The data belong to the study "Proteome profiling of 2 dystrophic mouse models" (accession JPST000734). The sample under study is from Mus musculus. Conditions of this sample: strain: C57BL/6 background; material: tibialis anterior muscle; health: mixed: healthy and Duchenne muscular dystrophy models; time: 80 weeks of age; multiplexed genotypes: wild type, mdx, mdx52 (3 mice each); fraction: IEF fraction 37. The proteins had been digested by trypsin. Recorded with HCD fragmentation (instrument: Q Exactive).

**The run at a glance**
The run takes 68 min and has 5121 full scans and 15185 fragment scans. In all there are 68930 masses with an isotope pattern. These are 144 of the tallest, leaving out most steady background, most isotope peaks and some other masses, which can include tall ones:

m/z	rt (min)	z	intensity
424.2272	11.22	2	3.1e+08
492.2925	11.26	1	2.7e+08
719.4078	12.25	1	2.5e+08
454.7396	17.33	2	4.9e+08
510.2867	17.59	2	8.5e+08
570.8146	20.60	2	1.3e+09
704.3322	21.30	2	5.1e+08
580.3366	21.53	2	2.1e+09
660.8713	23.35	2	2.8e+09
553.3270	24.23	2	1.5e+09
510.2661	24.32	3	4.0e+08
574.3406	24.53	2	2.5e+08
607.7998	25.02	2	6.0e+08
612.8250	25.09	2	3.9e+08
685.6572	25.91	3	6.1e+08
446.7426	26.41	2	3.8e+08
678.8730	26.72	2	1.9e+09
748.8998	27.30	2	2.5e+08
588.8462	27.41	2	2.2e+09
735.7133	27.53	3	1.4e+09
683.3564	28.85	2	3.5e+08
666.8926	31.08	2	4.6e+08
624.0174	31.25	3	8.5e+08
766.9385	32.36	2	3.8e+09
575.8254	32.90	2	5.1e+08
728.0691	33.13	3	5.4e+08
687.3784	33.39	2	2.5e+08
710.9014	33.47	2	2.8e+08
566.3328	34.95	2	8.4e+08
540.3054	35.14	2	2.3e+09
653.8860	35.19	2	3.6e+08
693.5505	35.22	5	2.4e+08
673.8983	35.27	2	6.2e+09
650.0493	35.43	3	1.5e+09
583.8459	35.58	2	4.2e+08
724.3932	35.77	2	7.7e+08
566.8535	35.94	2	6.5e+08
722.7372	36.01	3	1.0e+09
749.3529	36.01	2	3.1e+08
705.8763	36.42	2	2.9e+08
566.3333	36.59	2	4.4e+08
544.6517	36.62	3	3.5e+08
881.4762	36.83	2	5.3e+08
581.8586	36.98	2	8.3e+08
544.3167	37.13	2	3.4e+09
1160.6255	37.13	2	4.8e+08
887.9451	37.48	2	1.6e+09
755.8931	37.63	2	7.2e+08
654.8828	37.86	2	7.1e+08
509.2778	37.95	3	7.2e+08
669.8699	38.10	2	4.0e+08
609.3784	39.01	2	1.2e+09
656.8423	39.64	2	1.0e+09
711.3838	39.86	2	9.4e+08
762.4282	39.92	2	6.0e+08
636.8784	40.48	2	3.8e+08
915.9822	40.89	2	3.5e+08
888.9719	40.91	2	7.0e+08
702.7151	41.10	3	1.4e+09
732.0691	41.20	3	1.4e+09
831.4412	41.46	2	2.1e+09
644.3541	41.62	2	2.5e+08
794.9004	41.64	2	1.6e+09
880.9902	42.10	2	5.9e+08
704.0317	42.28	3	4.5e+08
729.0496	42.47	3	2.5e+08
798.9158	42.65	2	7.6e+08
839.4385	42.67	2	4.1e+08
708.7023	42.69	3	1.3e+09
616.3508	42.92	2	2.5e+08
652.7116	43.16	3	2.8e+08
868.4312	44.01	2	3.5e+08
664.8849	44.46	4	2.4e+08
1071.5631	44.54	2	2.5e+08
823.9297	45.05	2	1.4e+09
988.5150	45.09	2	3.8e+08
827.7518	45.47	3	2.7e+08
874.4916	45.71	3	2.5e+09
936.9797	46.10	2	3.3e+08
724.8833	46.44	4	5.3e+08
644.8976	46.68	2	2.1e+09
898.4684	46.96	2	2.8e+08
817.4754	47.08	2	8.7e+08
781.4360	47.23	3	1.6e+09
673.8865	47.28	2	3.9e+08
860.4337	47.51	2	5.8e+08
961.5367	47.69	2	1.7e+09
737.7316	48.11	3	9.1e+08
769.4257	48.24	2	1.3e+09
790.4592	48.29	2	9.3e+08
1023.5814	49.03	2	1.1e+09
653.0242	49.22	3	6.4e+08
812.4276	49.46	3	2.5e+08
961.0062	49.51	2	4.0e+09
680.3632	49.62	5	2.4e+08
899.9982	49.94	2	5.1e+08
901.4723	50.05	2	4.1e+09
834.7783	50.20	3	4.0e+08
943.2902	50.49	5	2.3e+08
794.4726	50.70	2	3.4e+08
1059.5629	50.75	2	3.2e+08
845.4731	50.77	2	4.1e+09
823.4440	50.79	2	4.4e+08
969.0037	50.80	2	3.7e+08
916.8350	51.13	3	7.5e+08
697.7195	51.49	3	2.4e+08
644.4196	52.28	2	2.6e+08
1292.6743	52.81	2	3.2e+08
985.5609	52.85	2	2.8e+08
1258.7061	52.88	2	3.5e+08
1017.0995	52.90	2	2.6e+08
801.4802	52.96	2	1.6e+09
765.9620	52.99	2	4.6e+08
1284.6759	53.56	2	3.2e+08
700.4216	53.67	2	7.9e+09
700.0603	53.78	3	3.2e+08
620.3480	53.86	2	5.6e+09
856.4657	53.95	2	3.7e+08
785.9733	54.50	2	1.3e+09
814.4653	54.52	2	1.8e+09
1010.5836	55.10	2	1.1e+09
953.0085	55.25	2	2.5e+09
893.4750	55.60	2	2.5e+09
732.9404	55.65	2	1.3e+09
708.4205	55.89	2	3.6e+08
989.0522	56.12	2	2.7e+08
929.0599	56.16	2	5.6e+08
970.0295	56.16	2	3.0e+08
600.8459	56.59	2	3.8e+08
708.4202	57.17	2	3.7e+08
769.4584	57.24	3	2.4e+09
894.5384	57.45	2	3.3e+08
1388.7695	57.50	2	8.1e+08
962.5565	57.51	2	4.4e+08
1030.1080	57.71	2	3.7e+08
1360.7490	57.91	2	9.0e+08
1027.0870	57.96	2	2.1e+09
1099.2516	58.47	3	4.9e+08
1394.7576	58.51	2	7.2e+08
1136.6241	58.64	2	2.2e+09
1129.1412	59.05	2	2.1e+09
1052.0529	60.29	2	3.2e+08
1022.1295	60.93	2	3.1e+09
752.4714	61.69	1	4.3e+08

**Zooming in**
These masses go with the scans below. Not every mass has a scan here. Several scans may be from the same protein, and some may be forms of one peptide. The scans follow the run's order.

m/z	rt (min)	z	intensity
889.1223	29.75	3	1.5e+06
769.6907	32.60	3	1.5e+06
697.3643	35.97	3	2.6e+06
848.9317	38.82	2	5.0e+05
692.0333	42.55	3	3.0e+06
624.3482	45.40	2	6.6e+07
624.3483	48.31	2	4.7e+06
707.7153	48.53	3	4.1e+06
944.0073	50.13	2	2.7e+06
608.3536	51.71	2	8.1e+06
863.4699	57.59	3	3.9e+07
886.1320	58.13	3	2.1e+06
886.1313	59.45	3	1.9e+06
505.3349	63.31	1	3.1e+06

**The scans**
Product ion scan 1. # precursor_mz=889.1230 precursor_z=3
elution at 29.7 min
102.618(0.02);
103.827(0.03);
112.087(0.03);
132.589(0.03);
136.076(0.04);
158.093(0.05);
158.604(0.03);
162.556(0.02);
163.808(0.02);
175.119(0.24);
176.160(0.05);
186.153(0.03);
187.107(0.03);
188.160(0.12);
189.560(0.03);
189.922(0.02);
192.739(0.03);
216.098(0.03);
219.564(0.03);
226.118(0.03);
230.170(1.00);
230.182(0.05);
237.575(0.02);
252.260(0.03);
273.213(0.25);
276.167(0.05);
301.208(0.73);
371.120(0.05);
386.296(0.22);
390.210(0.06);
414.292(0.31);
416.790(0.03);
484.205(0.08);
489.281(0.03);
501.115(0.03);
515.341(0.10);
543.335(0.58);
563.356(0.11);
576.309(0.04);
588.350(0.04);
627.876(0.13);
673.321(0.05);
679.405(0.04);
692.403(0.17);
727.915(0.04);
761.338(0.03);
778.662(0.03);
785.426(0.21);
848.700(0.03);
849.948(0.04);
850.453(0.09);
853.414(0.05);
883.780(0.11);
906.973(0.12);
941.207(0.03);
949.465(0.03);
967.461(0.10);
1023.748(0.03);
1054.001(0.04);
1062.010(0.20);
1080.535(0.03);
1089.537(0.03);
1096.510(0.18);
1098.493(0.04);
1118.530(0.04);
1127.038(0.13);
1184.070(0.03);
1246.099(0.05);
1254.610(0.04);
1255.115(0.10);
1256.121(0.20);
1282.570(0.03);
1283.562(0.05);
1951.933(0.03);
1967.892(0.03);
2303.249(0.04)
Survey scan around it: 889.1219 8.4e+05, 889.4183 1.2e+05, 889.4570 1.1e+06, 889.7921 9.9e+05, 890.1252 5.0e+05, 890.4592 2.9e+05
Rank 1: [TMT6plex]-AIEPQK[TMT6plex]EEADENYNSVNTR
Probability: 99%
What each peak is: 112.087 = immonium R-NH3; 136.076 = immonium Y; 158.093 = y1-NH3; 175.119 = y1; 187.107 = internal SV; 216.098 = internal NT; 226.118 = internal PQ; 230.170 = intact tag; 273.213 = a1; 276.167 = y2; 301.208 = b1; 386.296 = a2; 390.210 = y3; 414.292 = b2; 489.281 = y4; 515.341 = a3; 543.335 = b3; 563.356 = b6^2; 576.309 = y5; 627.876 = b7^2; 673.321 = y6-NH3; 692.403 = b8^2; 727.915 = b9^2; 785.426 = b10^2; 849.948 = b11^2; 853.414 = y7; 906.973 = b12^2; 949.465 = y14^2; 967.461 = y8; 1062.010 = y16^2; 1080.535 = b15-NH3^2; 1096.510 = y9; 1282.570 = y11; 1283.562 = y11+i

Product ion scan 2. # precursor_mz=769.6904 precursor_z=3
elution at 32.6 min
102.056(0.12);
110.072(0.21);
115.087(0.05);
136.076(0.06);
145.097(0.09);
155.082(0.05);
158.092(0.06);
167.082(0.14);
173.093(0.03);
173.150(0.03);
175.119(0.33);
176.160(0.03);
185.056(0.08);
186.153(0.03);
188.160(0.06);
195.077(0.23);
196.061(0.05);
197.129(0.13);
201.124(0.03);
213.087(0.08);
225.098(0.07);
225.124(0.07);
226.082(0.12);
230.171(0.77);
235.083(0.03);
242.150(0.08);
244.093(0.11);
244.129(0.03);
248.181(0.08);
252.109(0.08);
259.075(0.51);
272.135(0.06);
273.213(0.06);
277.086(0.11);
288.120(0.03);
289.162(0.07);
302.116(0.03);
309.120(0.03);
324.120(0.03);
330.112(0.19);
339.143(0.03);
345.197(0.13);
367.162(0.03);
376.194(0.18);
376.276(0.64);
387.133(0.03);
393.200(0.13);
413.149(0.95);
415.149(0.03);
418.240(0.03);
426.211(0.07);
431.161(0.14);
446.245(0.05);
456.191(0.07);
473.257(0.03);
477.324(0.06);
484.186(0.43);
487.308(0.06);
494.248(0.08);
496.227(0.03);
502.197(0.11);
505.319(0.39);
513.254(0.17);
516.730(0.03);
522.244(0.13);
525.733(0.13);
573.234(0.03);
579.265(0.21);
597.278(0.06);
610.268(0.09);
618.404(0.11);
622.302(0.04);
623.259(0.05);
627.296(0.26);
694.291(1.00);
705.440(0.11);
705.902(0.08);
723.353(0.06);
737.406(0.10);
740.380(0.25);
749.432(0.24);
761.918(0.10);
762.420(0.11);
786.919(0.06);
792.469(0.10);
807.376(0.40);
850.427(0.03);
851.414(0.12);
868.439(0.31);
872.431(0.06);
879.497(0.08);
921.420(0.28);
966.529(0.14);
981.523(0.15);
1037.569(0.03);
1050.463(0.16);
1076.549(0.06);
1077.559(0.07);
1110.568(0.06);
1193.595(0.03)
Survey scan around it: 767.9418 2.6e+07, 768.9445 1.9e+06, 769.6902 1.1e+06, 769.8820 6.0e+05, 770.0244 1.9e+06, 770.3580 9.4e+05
Rank 1: [TMT6plex]-M[Dioxidation]EGDLNEM[Oxidation]EIQLNHSNR
Probability: 90%
What each peak is: 102.056 = immonium E; 110.072 = immonium H; 158.092 = y1-NH3; 175.119 = y1; 230.171 = intact tag; 272.135 = y2-NH3; 289.162 = y2; 339.143 = internal NHS; 376.194 = y3; 393.200 = b1; 426.211 = y7-NH3^2; 494.248 = a2; 496.227 = y4-NH3; 513.254 = y4; 522.244 = b2; 579.265 = b3; 610.268 = y5-NH3; 627.296 = y5; 694.291 = b4; 723.353 = y6-NH3; 740.380 = y6; 807.376 = b5; 850.427 = y7-H2O; 851.414 = y7-NH3; 868.439 = y7; 921.420 = b6; 981.523 = y8; 1050.463 = b7; 1110.568 = y9

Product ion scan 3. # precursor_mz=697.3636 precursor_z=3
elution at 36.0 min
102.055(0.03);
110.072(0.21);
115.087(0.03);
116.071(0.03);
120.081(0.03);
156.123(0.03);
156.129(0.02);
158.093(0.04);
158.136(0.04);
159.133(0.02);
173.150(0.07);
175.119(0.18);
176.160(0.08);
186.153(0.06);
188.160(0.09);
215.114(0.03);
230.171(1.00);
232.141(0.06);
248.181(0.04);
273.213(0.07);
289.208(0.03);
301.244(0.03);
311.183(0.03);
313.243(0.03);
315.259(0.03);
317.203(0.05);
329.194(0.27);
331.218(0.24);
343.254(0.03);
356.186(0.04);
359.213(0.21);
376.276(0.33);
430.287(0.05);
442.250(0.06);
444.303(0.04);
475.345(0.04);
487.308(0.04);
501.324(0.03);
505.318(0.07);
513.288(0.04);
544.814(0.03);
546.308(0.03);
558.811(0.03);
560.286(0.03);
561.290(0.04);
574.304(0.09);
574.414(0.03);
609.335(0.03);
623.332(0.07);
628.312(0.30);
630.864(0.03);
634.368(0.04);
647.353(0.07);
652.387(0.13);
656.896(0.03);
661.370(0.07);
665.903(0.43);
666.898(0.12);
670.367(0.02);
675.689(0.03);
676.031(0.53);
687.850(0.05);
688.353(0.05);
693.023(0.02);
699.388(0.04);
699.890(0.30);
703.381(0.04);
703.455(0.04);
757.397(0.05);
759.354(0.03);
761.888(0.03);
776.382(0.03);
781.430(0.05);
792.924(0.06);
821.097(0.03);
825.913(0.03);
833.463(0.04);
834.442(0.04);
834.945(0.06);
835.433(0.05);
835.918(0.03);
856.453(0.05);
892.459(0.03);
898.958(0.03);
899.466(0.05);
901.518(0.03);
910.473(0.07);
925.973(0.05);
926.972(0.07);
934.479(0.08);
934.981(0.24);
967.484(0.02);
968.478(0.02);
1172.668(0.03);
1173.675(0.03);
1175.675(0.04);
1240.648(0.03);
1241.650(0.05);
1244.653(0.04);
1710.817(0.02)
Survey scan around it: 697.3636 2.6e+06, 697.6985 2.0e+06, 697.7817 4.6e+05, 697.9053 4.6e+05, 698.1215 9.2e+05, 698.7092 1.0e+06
Rank 1: [TMT6plex]-EM[Oxidation]AN[Deamidated]MK[TMT6plex]EEFEK[TMT6plex]
Probability: 95%
What each peak is: 102.055 = immonium E; 120.081 = immonium F; 230.171 = intact tag; 331.218 = a1; 359.213 = b1; 376.276 = y1; 442.250 = b2-CH4SO; 487.308 = y2-H2O; 505.318 = y2; 513.288 = b3-CH4SO; 628.312 = b4-CH4SO; 634.368 = y6^2; 652.387 = y3; 676.031 = prec-CH4SO^3; 699.890 = y7^2; 757.397 = y8^2; 759.354 = b5-CH4SO; 781.430 = y4; 792.924 = y9^2; 892.459 = y5-H2O; 910.473 = y5

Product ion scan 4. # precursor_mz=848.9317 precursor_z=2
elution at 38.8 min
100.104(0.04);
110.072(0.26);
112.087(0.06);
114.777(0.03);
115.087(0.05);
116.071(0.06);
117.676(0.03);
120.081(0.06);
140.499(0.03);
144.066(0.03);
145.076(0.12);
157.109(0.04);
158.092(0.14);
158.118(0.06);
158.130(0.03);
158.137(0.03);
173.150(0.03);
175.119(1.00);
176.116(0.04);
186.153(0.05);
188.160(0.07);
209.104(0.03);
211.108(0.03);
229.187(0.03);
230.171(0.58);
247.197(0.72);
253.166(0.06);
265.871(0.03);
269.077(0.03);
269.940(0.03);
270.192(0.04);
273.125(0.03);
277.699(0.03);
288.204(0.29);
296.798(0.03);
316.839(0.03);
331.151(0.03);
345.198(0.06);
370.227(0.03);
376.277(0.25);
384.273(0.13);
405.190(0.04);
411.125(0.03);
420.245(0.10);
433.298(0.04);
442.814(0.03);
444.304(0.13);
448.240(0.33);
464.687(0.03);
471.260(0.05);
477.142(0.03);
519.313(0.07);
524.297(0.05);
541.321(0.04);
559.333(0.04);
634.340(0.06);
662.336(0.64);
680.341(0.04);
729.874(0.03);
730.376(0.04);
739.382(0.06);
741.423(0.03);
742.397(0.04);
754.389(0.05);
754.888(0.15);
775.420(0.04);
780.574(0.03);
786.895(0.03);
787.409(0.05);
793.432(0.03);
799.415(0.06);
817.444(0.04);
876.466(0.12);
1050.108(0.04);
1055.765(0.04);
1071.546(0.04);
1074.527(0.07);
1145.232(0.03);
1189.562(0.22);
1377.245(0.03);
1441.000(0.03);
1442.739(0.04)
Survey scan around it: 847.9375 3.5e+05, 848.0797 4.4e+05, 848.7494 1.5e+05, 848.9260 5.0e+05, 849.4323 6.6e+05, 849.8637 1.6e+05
Rank 1: [TMT6plex]-W[Dioxidation]VDLTM[Oxidation]DDIRR
Probability: 90%
What each peak is: 112.087 = immonium R-NH3; 157.109 = y1-H2O; 158.092 = y1-NH3; 175.119 = y1; 230.171 = intact tag; 420.245 = a1; 444.304 = y3; 448.240 = b1; 519.313 = a2; 541.321 = y4-H2O; 559.333 = y4; 634.340 = a3; 662.336 = b3; 775.420 = b4; 876.466 = b5; 1074.527 = b7-CH4SO; 1189.562 = b8-CH4SO

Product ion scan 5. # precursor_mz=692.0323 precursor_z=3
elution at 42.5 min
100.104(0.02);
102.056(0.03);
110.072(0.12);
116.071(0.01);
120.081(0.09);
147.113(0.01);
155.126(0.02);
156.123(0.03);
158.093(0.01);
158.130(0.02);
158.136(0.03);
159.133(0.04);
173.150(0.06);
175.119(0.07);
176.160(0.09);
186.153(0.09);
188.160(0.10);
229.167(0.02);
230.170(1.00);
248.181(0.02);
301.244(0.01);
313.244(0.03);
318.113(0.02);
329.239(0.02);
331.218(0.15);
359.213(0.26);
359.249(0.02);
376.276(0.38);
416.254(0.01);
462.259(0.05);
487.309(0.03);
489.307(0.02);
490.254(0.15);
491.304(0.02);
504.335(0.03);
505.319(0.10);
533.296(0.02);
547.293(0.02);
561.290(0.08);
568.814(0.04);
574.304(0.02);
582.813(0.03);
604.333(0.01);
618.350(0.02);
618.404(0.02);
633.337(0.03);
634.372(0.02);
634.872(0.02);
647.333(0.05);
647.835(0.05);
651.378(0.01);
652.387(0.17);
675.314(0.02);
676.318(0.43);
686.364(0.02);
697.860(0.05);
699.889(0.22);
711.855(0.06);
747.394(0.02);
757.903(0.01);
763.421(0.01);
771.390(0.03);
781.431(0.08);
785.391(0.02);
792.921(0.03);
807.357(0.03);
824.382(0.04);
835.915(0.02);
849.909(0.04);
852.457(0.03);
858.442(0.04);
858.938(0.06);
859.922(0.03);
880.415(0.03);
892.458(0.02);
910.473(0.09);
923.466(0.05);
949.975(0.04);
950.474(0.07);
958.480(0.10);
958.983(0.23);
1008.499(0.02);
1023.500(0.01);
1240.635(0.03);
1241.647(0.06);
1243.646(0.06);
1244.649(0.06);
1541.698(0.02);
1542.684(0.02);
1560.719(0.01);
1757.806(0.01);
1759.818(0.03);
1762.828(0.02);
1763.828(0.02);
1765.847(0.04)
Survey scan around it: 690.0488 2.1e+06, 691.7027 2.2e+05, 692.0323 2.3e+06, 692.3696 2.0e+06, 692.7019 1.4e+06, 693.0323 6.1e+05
Against scan 3, this peptide measures about 15.99 Da lighter. Shared peaks include scan 3's y1, y2, y3, y4, y5, y6^2, y7^2 and y9^2.
Rank 1: [TMT6plex]-EMAN[Deamidated]MK[TMT6plex]EEFEK[TMT6plex]
Probability: 99%
What each peak is: 102.056 = immonium E; 120.081 = immonium F; 230.170 = intact tag; 318.113 = internal MAN[Deamidated]; 331.218 = a1; 359.213 = b1; 359.249 = y1-NH3; 376.276 = y1; 462.259 = a2; 487.309 = y2-H2O; 489.307 = internal MK[TMT6plex]; 490.254 = b2; 505.319 = y2; 533.296 = a3; 561.290 = b3; 574.304 = b6-NH3^2; 582.813 = b6^2; 604.333 = internal N[Deamidated]MK[TMT6plex]; 618.350 = internal MK[TMT6plex]E; 634.372 = y6^2; 634.872 = y6^2+i; 647.333 = b7^2; 647.835 = b7^2+i; 652.387 = y3; 676.318 = b4; 699.889 = y7^2; 711.855 = b8^2; 747.394 = internal MK[TMT6plex]EE; 763.421 = y4-H2O; 781.431 = y4; 785.391 = b9^2; 792.921 = y9^2; 807.357 = b5; 849.909 = b10^2; 858.442 = y10^2; 858.938 = y10^2+i; 892.458 = y5-H2O; 910.473 = y5

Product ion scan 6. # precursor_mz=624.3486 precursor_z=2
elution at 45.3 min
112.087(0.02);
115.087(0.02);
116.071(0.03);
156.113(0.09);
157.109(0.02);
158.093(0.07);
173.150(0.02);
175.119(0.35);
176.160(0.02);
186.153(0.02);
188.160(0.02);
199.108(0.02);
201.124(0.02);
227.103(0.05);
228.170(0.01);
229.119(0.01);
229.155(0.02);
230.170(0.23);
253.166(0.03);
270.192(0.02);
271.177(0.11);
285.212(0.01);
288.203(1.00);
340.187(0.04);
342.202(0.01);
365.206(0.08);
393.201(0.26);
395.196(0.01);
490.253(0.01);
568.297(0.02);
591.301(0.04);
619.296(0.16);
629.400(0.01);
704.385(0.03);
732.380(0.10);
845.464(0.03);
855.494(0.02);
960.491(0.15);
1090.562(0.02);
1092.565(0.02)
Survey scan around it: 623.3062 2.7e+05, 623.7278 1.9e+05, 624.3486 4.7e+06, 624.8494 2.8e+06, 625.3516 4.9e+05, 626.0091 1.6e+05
Rank 1: [TMT6plex]-M[Dioxidation]PELIDIR
Probability: 90%
What each peak is: 112.087 = immonium R-NH3; 157.109 = y1-H2O; 158.093 = y1-NH3; 175.119 = y1; 199.108 = internal PE-CO; 201.124 = internal ID-CO; 227.103 = internal PE; 229.119 = internal ID; 230.170 = intact tag; 270.192 = y2-H2O; 271.177 = y2-NH3; 288.203 = y2; 340.187 = internal PEL; 342.202 = internal LID; 365.206 = a1; 393.201 = b1; 490.253 = b2; 568.297 = internal PELID; 591.301 = a3; 619.296 = b3; 629.400 = y5; 704.385 = a4; 732.380 = b4; 845.464 = b5; 855.494 = y7; 960.491 = b6

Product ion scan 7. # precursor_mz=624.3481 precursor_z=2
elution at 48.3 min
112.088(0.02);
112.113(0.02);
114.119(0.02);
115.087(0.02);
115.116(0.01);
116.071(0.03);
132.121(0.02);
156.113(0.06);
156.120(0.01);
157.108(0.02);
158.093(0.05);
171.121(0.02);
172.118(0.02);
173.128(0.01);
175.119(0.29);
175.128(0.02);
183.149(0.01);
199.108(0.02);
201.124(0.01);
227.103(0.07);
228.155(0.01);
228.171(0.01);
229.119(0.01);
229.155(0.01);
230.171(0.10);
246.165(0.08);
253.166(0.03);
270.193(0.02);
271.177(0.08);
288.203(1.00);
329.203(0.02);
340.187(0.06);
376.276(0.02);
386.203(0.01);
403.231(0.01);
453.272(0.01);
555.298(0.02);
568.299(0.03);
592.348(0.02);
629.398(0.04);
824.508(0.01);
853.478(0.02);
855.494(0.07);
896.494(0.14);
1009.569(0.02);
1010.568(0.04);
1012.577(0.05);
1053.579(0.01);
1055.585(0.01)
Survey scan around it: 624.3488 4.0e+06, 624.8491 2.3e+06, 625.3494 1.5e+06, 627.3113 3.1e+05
Same precursor as scan 6, but 3 min later. The peaks in common include that scan's y1, y2, y5 and y7.
Rank 1: [TMT6plex]-M[Dioxidation]PELIDIR
Probability: 90%
What each peak is: 112.088 = immonium R-NH3; 157.108 = y1-H2O; 158.093 = y1-NH3; 175.119 = y1; 199.108 = internal PE-CO; 201.124 = internal ID-CO; 227.103 = internal PE; 229.119 = internal ID; 230.171 = intact tag; 270.193 = y2-H2O; 271.177 = y2-NH3; 288.203 = y2; 340.187 = internal PEL; 386.203 = y3-NH3; 403.231 = y3; 453.272 = internal PELI; 568.299 = internal PELID; 629.398 = y5; 855.494 = y7

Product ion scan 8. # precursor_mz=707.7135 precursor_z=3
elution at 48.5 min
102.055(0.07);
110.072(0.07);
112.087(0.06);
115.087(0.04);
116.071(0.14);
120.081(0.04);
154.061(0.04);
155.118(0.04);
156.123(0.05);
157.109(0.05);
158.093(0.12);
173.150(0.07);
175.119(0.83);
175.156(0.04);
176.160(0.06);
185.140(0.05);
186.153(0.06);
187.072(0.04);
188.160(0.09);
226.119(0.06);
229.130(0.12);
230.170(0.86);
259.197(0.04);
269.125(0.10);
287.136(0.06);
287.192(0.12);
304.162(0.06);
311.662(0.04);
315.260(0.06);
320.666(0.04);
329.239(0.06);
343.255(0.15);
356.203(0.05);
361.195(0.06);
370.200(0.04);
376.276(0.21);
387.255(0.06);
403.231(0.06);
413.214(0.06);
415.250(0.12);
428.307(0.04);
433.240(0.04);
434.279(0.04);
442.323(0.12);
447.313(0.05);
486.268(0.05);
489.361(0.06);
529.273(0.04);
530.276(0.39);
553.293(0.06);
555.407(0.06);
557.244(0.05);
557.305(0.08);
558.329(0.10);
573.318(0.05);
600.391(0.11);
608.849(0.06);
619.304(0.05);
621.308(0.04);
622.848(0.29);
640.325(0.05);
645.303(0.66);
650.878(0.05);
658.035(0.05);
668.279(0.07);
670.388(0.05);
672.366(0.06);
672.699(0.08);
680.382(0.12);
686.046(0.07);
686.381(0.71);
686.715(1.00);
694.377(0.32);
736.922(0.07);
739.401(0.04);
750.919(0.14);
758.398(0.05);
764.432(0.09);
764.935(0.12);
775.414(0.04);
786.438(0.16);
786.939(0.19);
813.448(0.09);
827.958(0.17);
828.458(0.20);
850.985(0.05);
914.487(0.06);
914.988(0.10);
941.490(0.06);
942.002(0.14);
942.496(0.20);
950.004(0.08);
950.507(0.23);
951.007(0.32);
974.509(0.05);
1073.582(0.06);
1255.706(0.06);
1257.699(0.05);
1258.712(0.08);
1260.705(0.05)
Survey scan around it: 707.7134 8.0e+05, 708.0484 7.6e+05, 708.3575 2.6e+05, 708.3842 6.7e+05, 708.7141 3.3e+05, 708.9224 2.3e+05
Rank 1: [TMT6plex]-GQEDLK[TMT6plex]EQ[Deamidated]LAM[Oxidation]VER
Probability: 95%
What each peak is: 102.055 = immonium E; 112.087 = immonium R-NH3; 157.109 = y1-H2O; 158.093 = y1-NH3; 175.119 = y1; 230.170 = intact tag; 259.197 = a1; 287.136 = y2-NH3; 287.192 = b1; 304.162 = y2; 387.255 = a2; 403.231 = y3; 415.250 = b2; 486.268 = y4-CH4SO; 557.305 = y5-CH4SO; 621.308 = y5; 670.388 = y6-CH4SO; 686.381 = prec-CH4SO^3; 686.715 = prec-CH4SO^3+i; 694.377 = b8^2; 750.919 = b9^2; 786.438 = b10^2; 786.939 = b10^2+i; 1258.712 = b7

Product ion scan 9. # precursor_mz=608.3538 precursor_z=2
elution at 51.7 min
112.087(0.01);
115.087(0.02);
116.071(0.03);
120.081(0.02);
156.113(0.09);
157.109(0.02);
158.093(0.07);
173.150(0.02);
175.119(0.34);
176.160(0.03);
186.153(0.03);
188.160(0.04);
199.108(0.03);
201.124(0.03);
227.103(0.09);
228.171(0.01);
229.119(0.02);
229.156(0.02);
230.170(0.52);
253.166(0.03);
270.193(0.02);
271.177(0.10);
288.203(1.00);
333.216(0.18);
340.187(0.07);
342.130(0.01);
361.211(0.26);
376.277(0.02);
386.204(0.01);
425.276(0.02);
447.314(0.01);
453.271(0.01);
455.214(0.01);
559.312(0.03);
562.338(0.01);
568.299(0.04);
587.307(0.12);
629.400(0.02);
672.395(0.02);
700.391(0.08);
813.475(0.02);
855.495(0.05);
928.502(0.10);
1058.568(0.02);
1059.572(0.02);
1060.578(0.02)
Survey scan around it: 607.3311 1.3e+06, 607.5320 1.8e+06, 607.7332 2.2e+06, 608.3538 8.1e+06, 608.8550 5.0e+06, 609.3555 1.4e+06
Against scan 7, the neutral mass is about 31.99 Da lighter. Shared peaks include that scan's y1, y2, y5 and y7.
Rank 1: [TMT6plex]-MPELIDIR
Probability: 99%
What each peak is: 112.087 = immonium R-NH3; 157.109 = y1-H2O; 158.093 = y1-NH3; 175.119 = y1; 199.108 = internal PE-CO; 201.124 = internal ID-CO; 227.103 = internal PE; 229.119 = internal ID; 230.170 = intact tag; 270.193 = y2-H2O; 271.177 = y2-NH3; 288.203 = y2; 333.216 = a1; 340.187 = internal PEL; 361.211 = b1; 386.204 = y3-NH3; 453.271 = internal PELI; 559.312 = a3; 568.299 = internal PELID; 587.307 = b3; 629.400 = y5; 672.395 = a4; 700.391 = b4; 813.475 = b5; 855.495 = y7; 928.502 = b6

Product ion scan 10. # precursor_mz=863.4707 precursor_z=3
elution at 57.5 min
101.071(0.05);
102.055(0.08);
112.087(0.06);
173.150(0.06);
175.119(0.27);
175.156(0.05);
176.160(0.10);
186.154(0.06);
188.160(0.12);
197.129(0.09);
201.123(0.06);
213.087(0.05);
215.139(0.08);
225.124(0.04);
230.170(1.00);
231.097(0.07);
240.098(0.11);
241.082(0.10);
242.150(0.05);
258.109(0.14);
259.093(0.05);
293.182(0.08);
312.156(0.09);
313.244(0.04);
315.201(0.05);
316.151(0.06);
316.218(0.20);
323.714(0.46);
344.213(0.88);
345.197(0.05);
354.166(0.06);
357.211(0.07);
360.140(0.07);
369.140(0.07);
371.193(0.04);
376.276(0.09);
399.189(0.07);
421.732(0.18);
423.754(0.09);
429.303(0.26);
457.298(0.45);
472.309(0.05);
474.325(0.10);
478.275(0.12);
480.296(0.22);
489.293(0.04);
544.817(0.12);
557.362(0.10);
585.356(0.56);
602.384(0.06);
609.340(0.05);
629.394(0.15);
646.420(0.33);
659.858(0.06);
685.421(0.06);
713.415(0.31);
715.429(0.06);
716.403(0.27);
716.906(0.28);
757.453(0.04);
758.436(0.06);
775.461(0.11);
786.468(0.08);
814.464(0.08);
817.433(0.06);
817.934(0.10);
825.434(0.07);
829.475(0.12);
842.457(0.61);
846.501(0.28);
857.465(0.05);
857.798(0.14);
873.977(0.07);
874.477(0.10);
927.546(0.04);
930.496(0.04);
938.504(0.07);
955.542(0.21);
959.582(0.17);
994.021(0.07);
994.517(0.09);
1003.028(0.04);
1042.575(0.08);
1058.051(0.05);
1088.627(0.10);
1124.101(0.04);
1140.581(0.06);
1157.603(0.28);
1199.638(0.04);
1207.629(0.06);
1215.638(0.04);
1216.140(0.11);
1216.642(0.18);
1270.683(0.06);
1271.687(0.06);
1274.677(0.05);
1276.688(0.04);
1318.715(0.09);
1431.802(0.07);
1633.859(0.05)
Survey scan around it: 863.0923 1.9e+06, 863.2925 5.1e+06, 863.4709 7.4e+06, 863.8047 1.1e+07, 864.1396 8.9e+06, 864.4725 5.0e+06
Rank 1: [TMT6plex]-NLQQEISDLTEQ[Deamidated]IAEGGK[TMT6plex]R
Probability: 99%
What each peak is: 101.071 = immonium Q; 102.055 = immonium E; 112.087 = immonium R-NH3; 175.119 = y1; 197.129 = internal LT-H2O; 201.123 = internal IS; 213.087 = internal TE-H2O; 215.139 = internal LT; 230.170 = intact tag; 231.097 = internal TE; 240.098 = internal QE-H2O; 241.082 = internal EQ[Deamidated]-H2O; 242.150 = internal LQ; 258.109 = internal QE; 259.093 = internal EQ[Deamidated]; 315.201 = y4-NH3^2; 316.151 = internal ISD; 316.218 = a1; 323.714 = y4^2; 344.213 = b1; 360.140 = internal TEQ[Deamidated]; 371.193 = internal QEI; 423.754 = y6^2; 429.303 = a2; 457.298 = b2; 472.309 = internal GGK[TMT6plex]; 480.296 = y7^2; 544.817 = y8^2; 557.362 = a3; 585.356 = b3; 609.340 = y9^2; 629.394 = y4-NH3; 646.420 = y4; 659.858 = y10^2; 685.421 = a4; 713.415 = b4; 716.403 = y11^2; 716.906 = y11^2+i; 757.453 = y5-H2O; 758.436 = y5-NH3; 775.461 = y5; 814.464 = a5; 817.433 = y13^2; 817.934 = y13^2+i; 825.434 = b5-NH3; 829.475 = y6-NH3; 842.457 = b5; 846.501 = y6; 857.465 = prec-H2O^3; 857.798 = prec-NH3^3; 873.977 = y14^2; 874.477 = y14^2+i; 927.546 = a6; 938.504 = y15^2; 955.542 = b6; 959.582 = y7; 994.021 = y16-NH3^2; 994.517 = y16-NH3^2+i; 1042.575 = b7; 1058.051 = y17-NH3^2; 1088.627 = y8; 1140.581 = b8-NH3; 1157.603 = b8; 1270.683 = b9; 1271.687 = b9+i; 1318.715 = y10; 1431.802 = y11; 1633.859 = y13

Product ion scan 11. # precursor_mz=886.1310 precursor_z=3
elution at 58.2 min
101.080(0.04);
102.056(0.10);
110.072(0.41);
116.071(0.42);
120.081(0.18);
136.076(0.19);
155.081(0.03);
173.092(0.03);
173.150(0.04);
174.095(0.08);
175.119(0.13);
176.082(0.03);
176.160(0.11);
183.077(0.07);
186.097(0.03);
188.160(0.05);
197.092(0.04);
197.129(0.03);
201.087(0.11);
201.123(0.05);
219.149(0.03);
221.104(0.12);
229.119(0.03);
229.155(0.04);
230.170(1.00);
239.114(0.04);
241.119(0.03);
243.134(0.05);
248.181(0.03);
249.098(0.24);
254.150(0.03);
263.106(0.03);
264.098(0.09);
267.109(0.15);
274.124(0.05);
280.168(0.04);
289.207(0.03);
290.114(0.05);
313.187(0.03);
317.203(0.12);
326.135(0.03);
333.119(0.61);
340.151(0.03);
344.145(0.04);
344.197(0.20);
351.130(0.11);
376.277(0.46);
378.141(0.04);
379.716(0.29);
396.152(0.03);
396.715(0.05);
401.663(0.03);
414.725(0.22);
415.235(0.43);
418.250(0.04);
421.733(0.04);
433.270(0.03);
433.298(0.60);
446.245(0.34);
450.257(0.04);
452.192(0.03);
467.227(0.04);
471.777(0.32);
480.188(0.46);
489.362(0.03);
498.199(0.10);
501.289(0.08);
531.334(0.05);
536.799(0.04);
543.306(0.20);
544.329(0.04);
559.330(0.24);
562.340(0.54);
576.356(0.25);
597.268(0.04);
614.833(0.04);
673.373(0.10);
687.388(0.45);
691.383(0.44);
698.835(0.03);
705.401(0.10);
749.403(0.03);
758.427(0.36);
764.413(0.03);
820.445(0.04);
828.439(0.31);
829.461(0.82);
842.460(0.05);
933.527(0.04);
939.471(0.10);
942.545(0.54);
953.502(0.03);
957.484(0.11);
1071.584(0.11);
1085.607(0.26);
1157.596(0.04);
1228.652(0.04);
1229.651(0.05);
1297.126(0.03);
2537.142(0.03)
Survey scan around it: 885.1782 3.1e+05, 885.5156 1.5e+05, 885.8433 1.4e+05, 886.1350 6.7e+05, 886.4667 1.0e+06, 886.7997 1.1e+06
Rank 1: [TMT6plex]-SELQAALE[Methyl]EAE[Methyl]ASLEHEEGK[TMT6plex]
Probability: 45%
Alternative assignments: [TMT6plex]-SELQAALE[Methyl]E[Methyl]AEASLEHEEGK[TMT6plex] - 40%
These differ only in where the modification sits.
What each peak is under the best match: 102.056 = immonium E; 110.072 = immonium H; 173.092 = internal EA-CO; 183.077 = internal EA-H2O; 201.087 = internal EA; 201.123 = internal SL; 230.170 = intact tag; 239.114 = internal EH-CO; 243.134 = internal EL; 249.098 = internal EH-H2O; 267.109 = internal EH; 289.207 = a1; 313.187 = internal LQA; 317.203 = b1; 326.135 = internal E[Methyl]EA-H2O; 344.145 = internal E[Methyl]EA; 376.277 = y1; 378.141 = internal EHE-H2O; 396.152 = internal EHE; 414.725 = y5^2; 418.250 = a2; 433.298 = y2; 446.245 = b2; 467.227 = internal SLEH; 531.334 = a3; 544.329 = y3-H2O; 559.330 = b3; 562.340 = y3; 673.373 = y4-H2O; 687.388 = b4; 691.383 = y4; 758.427 = b5; 828.439 = y5; 829.461 = b6; 939.471 = y6-H2O; 942.545 = b7; 957.484 = y6; 1085.607 = b8; 1157.596 = y8

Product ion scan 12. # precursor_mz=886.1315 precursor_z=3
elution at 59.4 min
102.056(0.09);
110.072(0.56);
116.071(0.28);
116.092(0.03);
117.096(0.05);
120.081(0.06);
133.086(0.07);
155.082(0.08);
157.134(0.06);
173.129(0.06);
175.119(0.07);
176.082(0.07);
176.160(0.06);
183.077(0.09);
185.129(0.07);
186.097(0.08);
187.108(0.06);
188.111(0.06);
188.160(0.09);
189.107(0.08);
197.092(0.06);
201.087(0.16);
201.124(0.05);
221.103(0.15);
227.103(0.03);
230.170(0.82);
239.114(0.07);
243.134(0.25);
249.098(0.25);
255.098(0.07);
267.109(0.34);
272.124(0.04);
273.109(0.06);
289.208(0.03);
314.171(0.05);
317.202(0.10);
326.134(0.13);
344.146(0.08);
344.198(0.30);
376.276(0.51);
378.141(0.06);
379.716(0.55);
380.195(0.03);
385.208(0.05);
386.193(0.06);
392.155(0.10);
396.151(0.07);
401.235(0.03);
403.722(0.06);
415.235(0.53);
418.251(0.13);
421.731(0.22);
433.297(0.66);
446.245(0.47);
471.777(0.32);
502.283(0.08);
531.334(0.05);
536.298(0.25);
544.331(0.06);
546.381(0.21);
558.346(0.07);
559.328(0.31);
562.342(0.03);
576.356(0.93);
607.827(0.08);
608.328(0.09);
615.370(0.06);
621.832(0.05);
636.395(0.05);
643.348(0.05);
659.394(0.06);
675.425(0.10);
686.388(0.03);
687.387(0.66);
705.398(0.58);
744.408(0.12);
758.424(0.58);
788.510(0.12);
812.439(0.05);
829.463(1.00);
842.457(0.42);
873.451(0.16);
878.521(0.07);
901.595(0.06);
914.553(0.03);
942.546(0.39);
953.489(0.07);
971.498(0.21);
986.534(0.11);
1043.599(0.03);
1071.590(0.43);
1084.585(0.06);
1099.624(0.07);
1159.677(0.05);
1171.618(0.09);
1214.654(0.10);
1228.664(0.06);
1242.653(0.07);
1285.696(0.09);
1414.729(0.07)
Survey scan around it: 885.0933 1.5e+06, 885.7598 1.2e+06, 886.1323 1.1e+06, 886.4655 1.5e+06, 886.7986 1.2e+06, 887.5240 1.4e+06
Rank 1: [TMT6plex]-SELQAALEE[Methyl]AEASLEHEE[Methyl]GK[TMT6plex]
Probability: 85%
Alternative assignments: other - 15%
What each peak is: 102.056 = immonium E; 110.072 = immonium H; 157.134 = internal AL-CO; 173.129 = internal SL-CO; 183.077 = internal AE-H2O; 185.129 = internal AL; 201.087 = internal AE; 201.124 = internal SL; 230.170 = intact tag; 239.114 = internal EH-CO; 243.134 = internal EL; 249.098 = internal EH-H2O; 255.098 = internal EE[Methyl]-H2O; 267.109 = internal EH; 272.124 = internal AEA; 273.109 = internal EE[Methyl]; 289.208 = a1; 314.171 = internal ALE; 317.202 = b1; 326.134 = internal EE[Methyl]A-H2O; 344.146 = internal EE[Methyl]A; 344.198 = y4-H2O^2; 376.276 = y1; 378.141 = internal EHE-H2O; 380.195 = internal LEH; 385.208 = internal AALE; 386.193 = internal LEE[Methyl]; 396.151 = internal EHE; 418.251 = a2; 421.731 = y5^2; 433.297 = y2; 446.245 = b2; 531.334 = a3; 558.346 = y3-H2O; 559.328 = b3; 576.356 = y3; 621.832 = y9^2; 659.394 = a4; 687.387 = b4; 705.398 = y4; 758.424 = b5; 812.439 = b6-NH3; 829.463 = b6; 842.457 = y5; 914.553 = a7; 942.546 = b7; 953.489 = y6-H2O; 971.498 = y6; 1043.599 = a8; 1071.590 = b8; 1084.585 = y7; 1171.618 = y8; 1214.654 = b9; 1242.653 = y9; 1285.696 = b10; 1414.729 = b11

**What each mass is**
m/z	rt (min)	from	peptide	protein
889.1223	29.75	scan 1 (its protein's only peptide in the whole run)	[TMT6plex]-AIEPQK[TMT6plex]EEADENYNSVNTR	Stx4 (rests on one peptide)
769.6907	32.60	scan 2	[TMT6plex]-M[Dioxidation]EGDLNEM[Oxidation]EIQLNHSNR	Myh1 (or a close relative)
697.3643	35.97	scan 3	[TMT6plex]-EM[Oxidation]AN[Deamidated]MK[TMT6plex]EEFEK[TMT6plex]	Myh1
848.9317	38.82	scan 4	[TMT6plex]-W[Dioxidation]VDLTM[Oxidation]DDIRR	Pitpna
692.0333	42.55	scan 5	[TMT6plex]-EMAN[Deamidated]MK[TMT6plex]EEFEK[TMT6plex]	Myh1
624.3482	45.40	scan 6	[TMT6plex]-M[Dioxidation]PELIDIR	Acsl1
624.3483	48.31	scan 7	[TMT6plex]-M[Dioxidation]PELIDIR	Acsl1
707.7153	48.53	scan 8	[TMT6plex]-GQEDLK[TMT6plex]EQ[Deamidated]LAM[Oxidation]VER	Myh1 (or a close relative)
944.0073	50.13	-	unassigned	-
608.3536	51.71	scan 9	[TMT6plex]-MPELIDIR	Acsl1
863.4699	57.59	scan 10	[TMT6plex]-NLQQEISDLTEQ[Deamidated]IAEGGK[TMT6plex]R	Myh1 (or a close relative)
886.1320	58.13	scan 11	[TMT6plex]-SELQAALE[Methyl]EAE[Methyl]ASLEHEEGK[TMT6plex] (site uncertain)	Myh1
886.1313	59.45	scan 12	[TMT6plex]-SELQAALEE[Methyl]AEASLEHEE[Methyl]GK[TMT6plex]	Myh1
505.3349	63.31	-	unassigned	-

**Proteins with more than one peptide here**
- Scans 2, 3, 5, 8, 10, 11 and 12: 5 peptides of Myosin-1 (Myh1, Q5SX40). These scans cover residues 855-865, 1511-1529, 1545-1564, 1625-1641 and 1670-1683 of its 1942 residues. 3 of the peptides could also come from a close relative.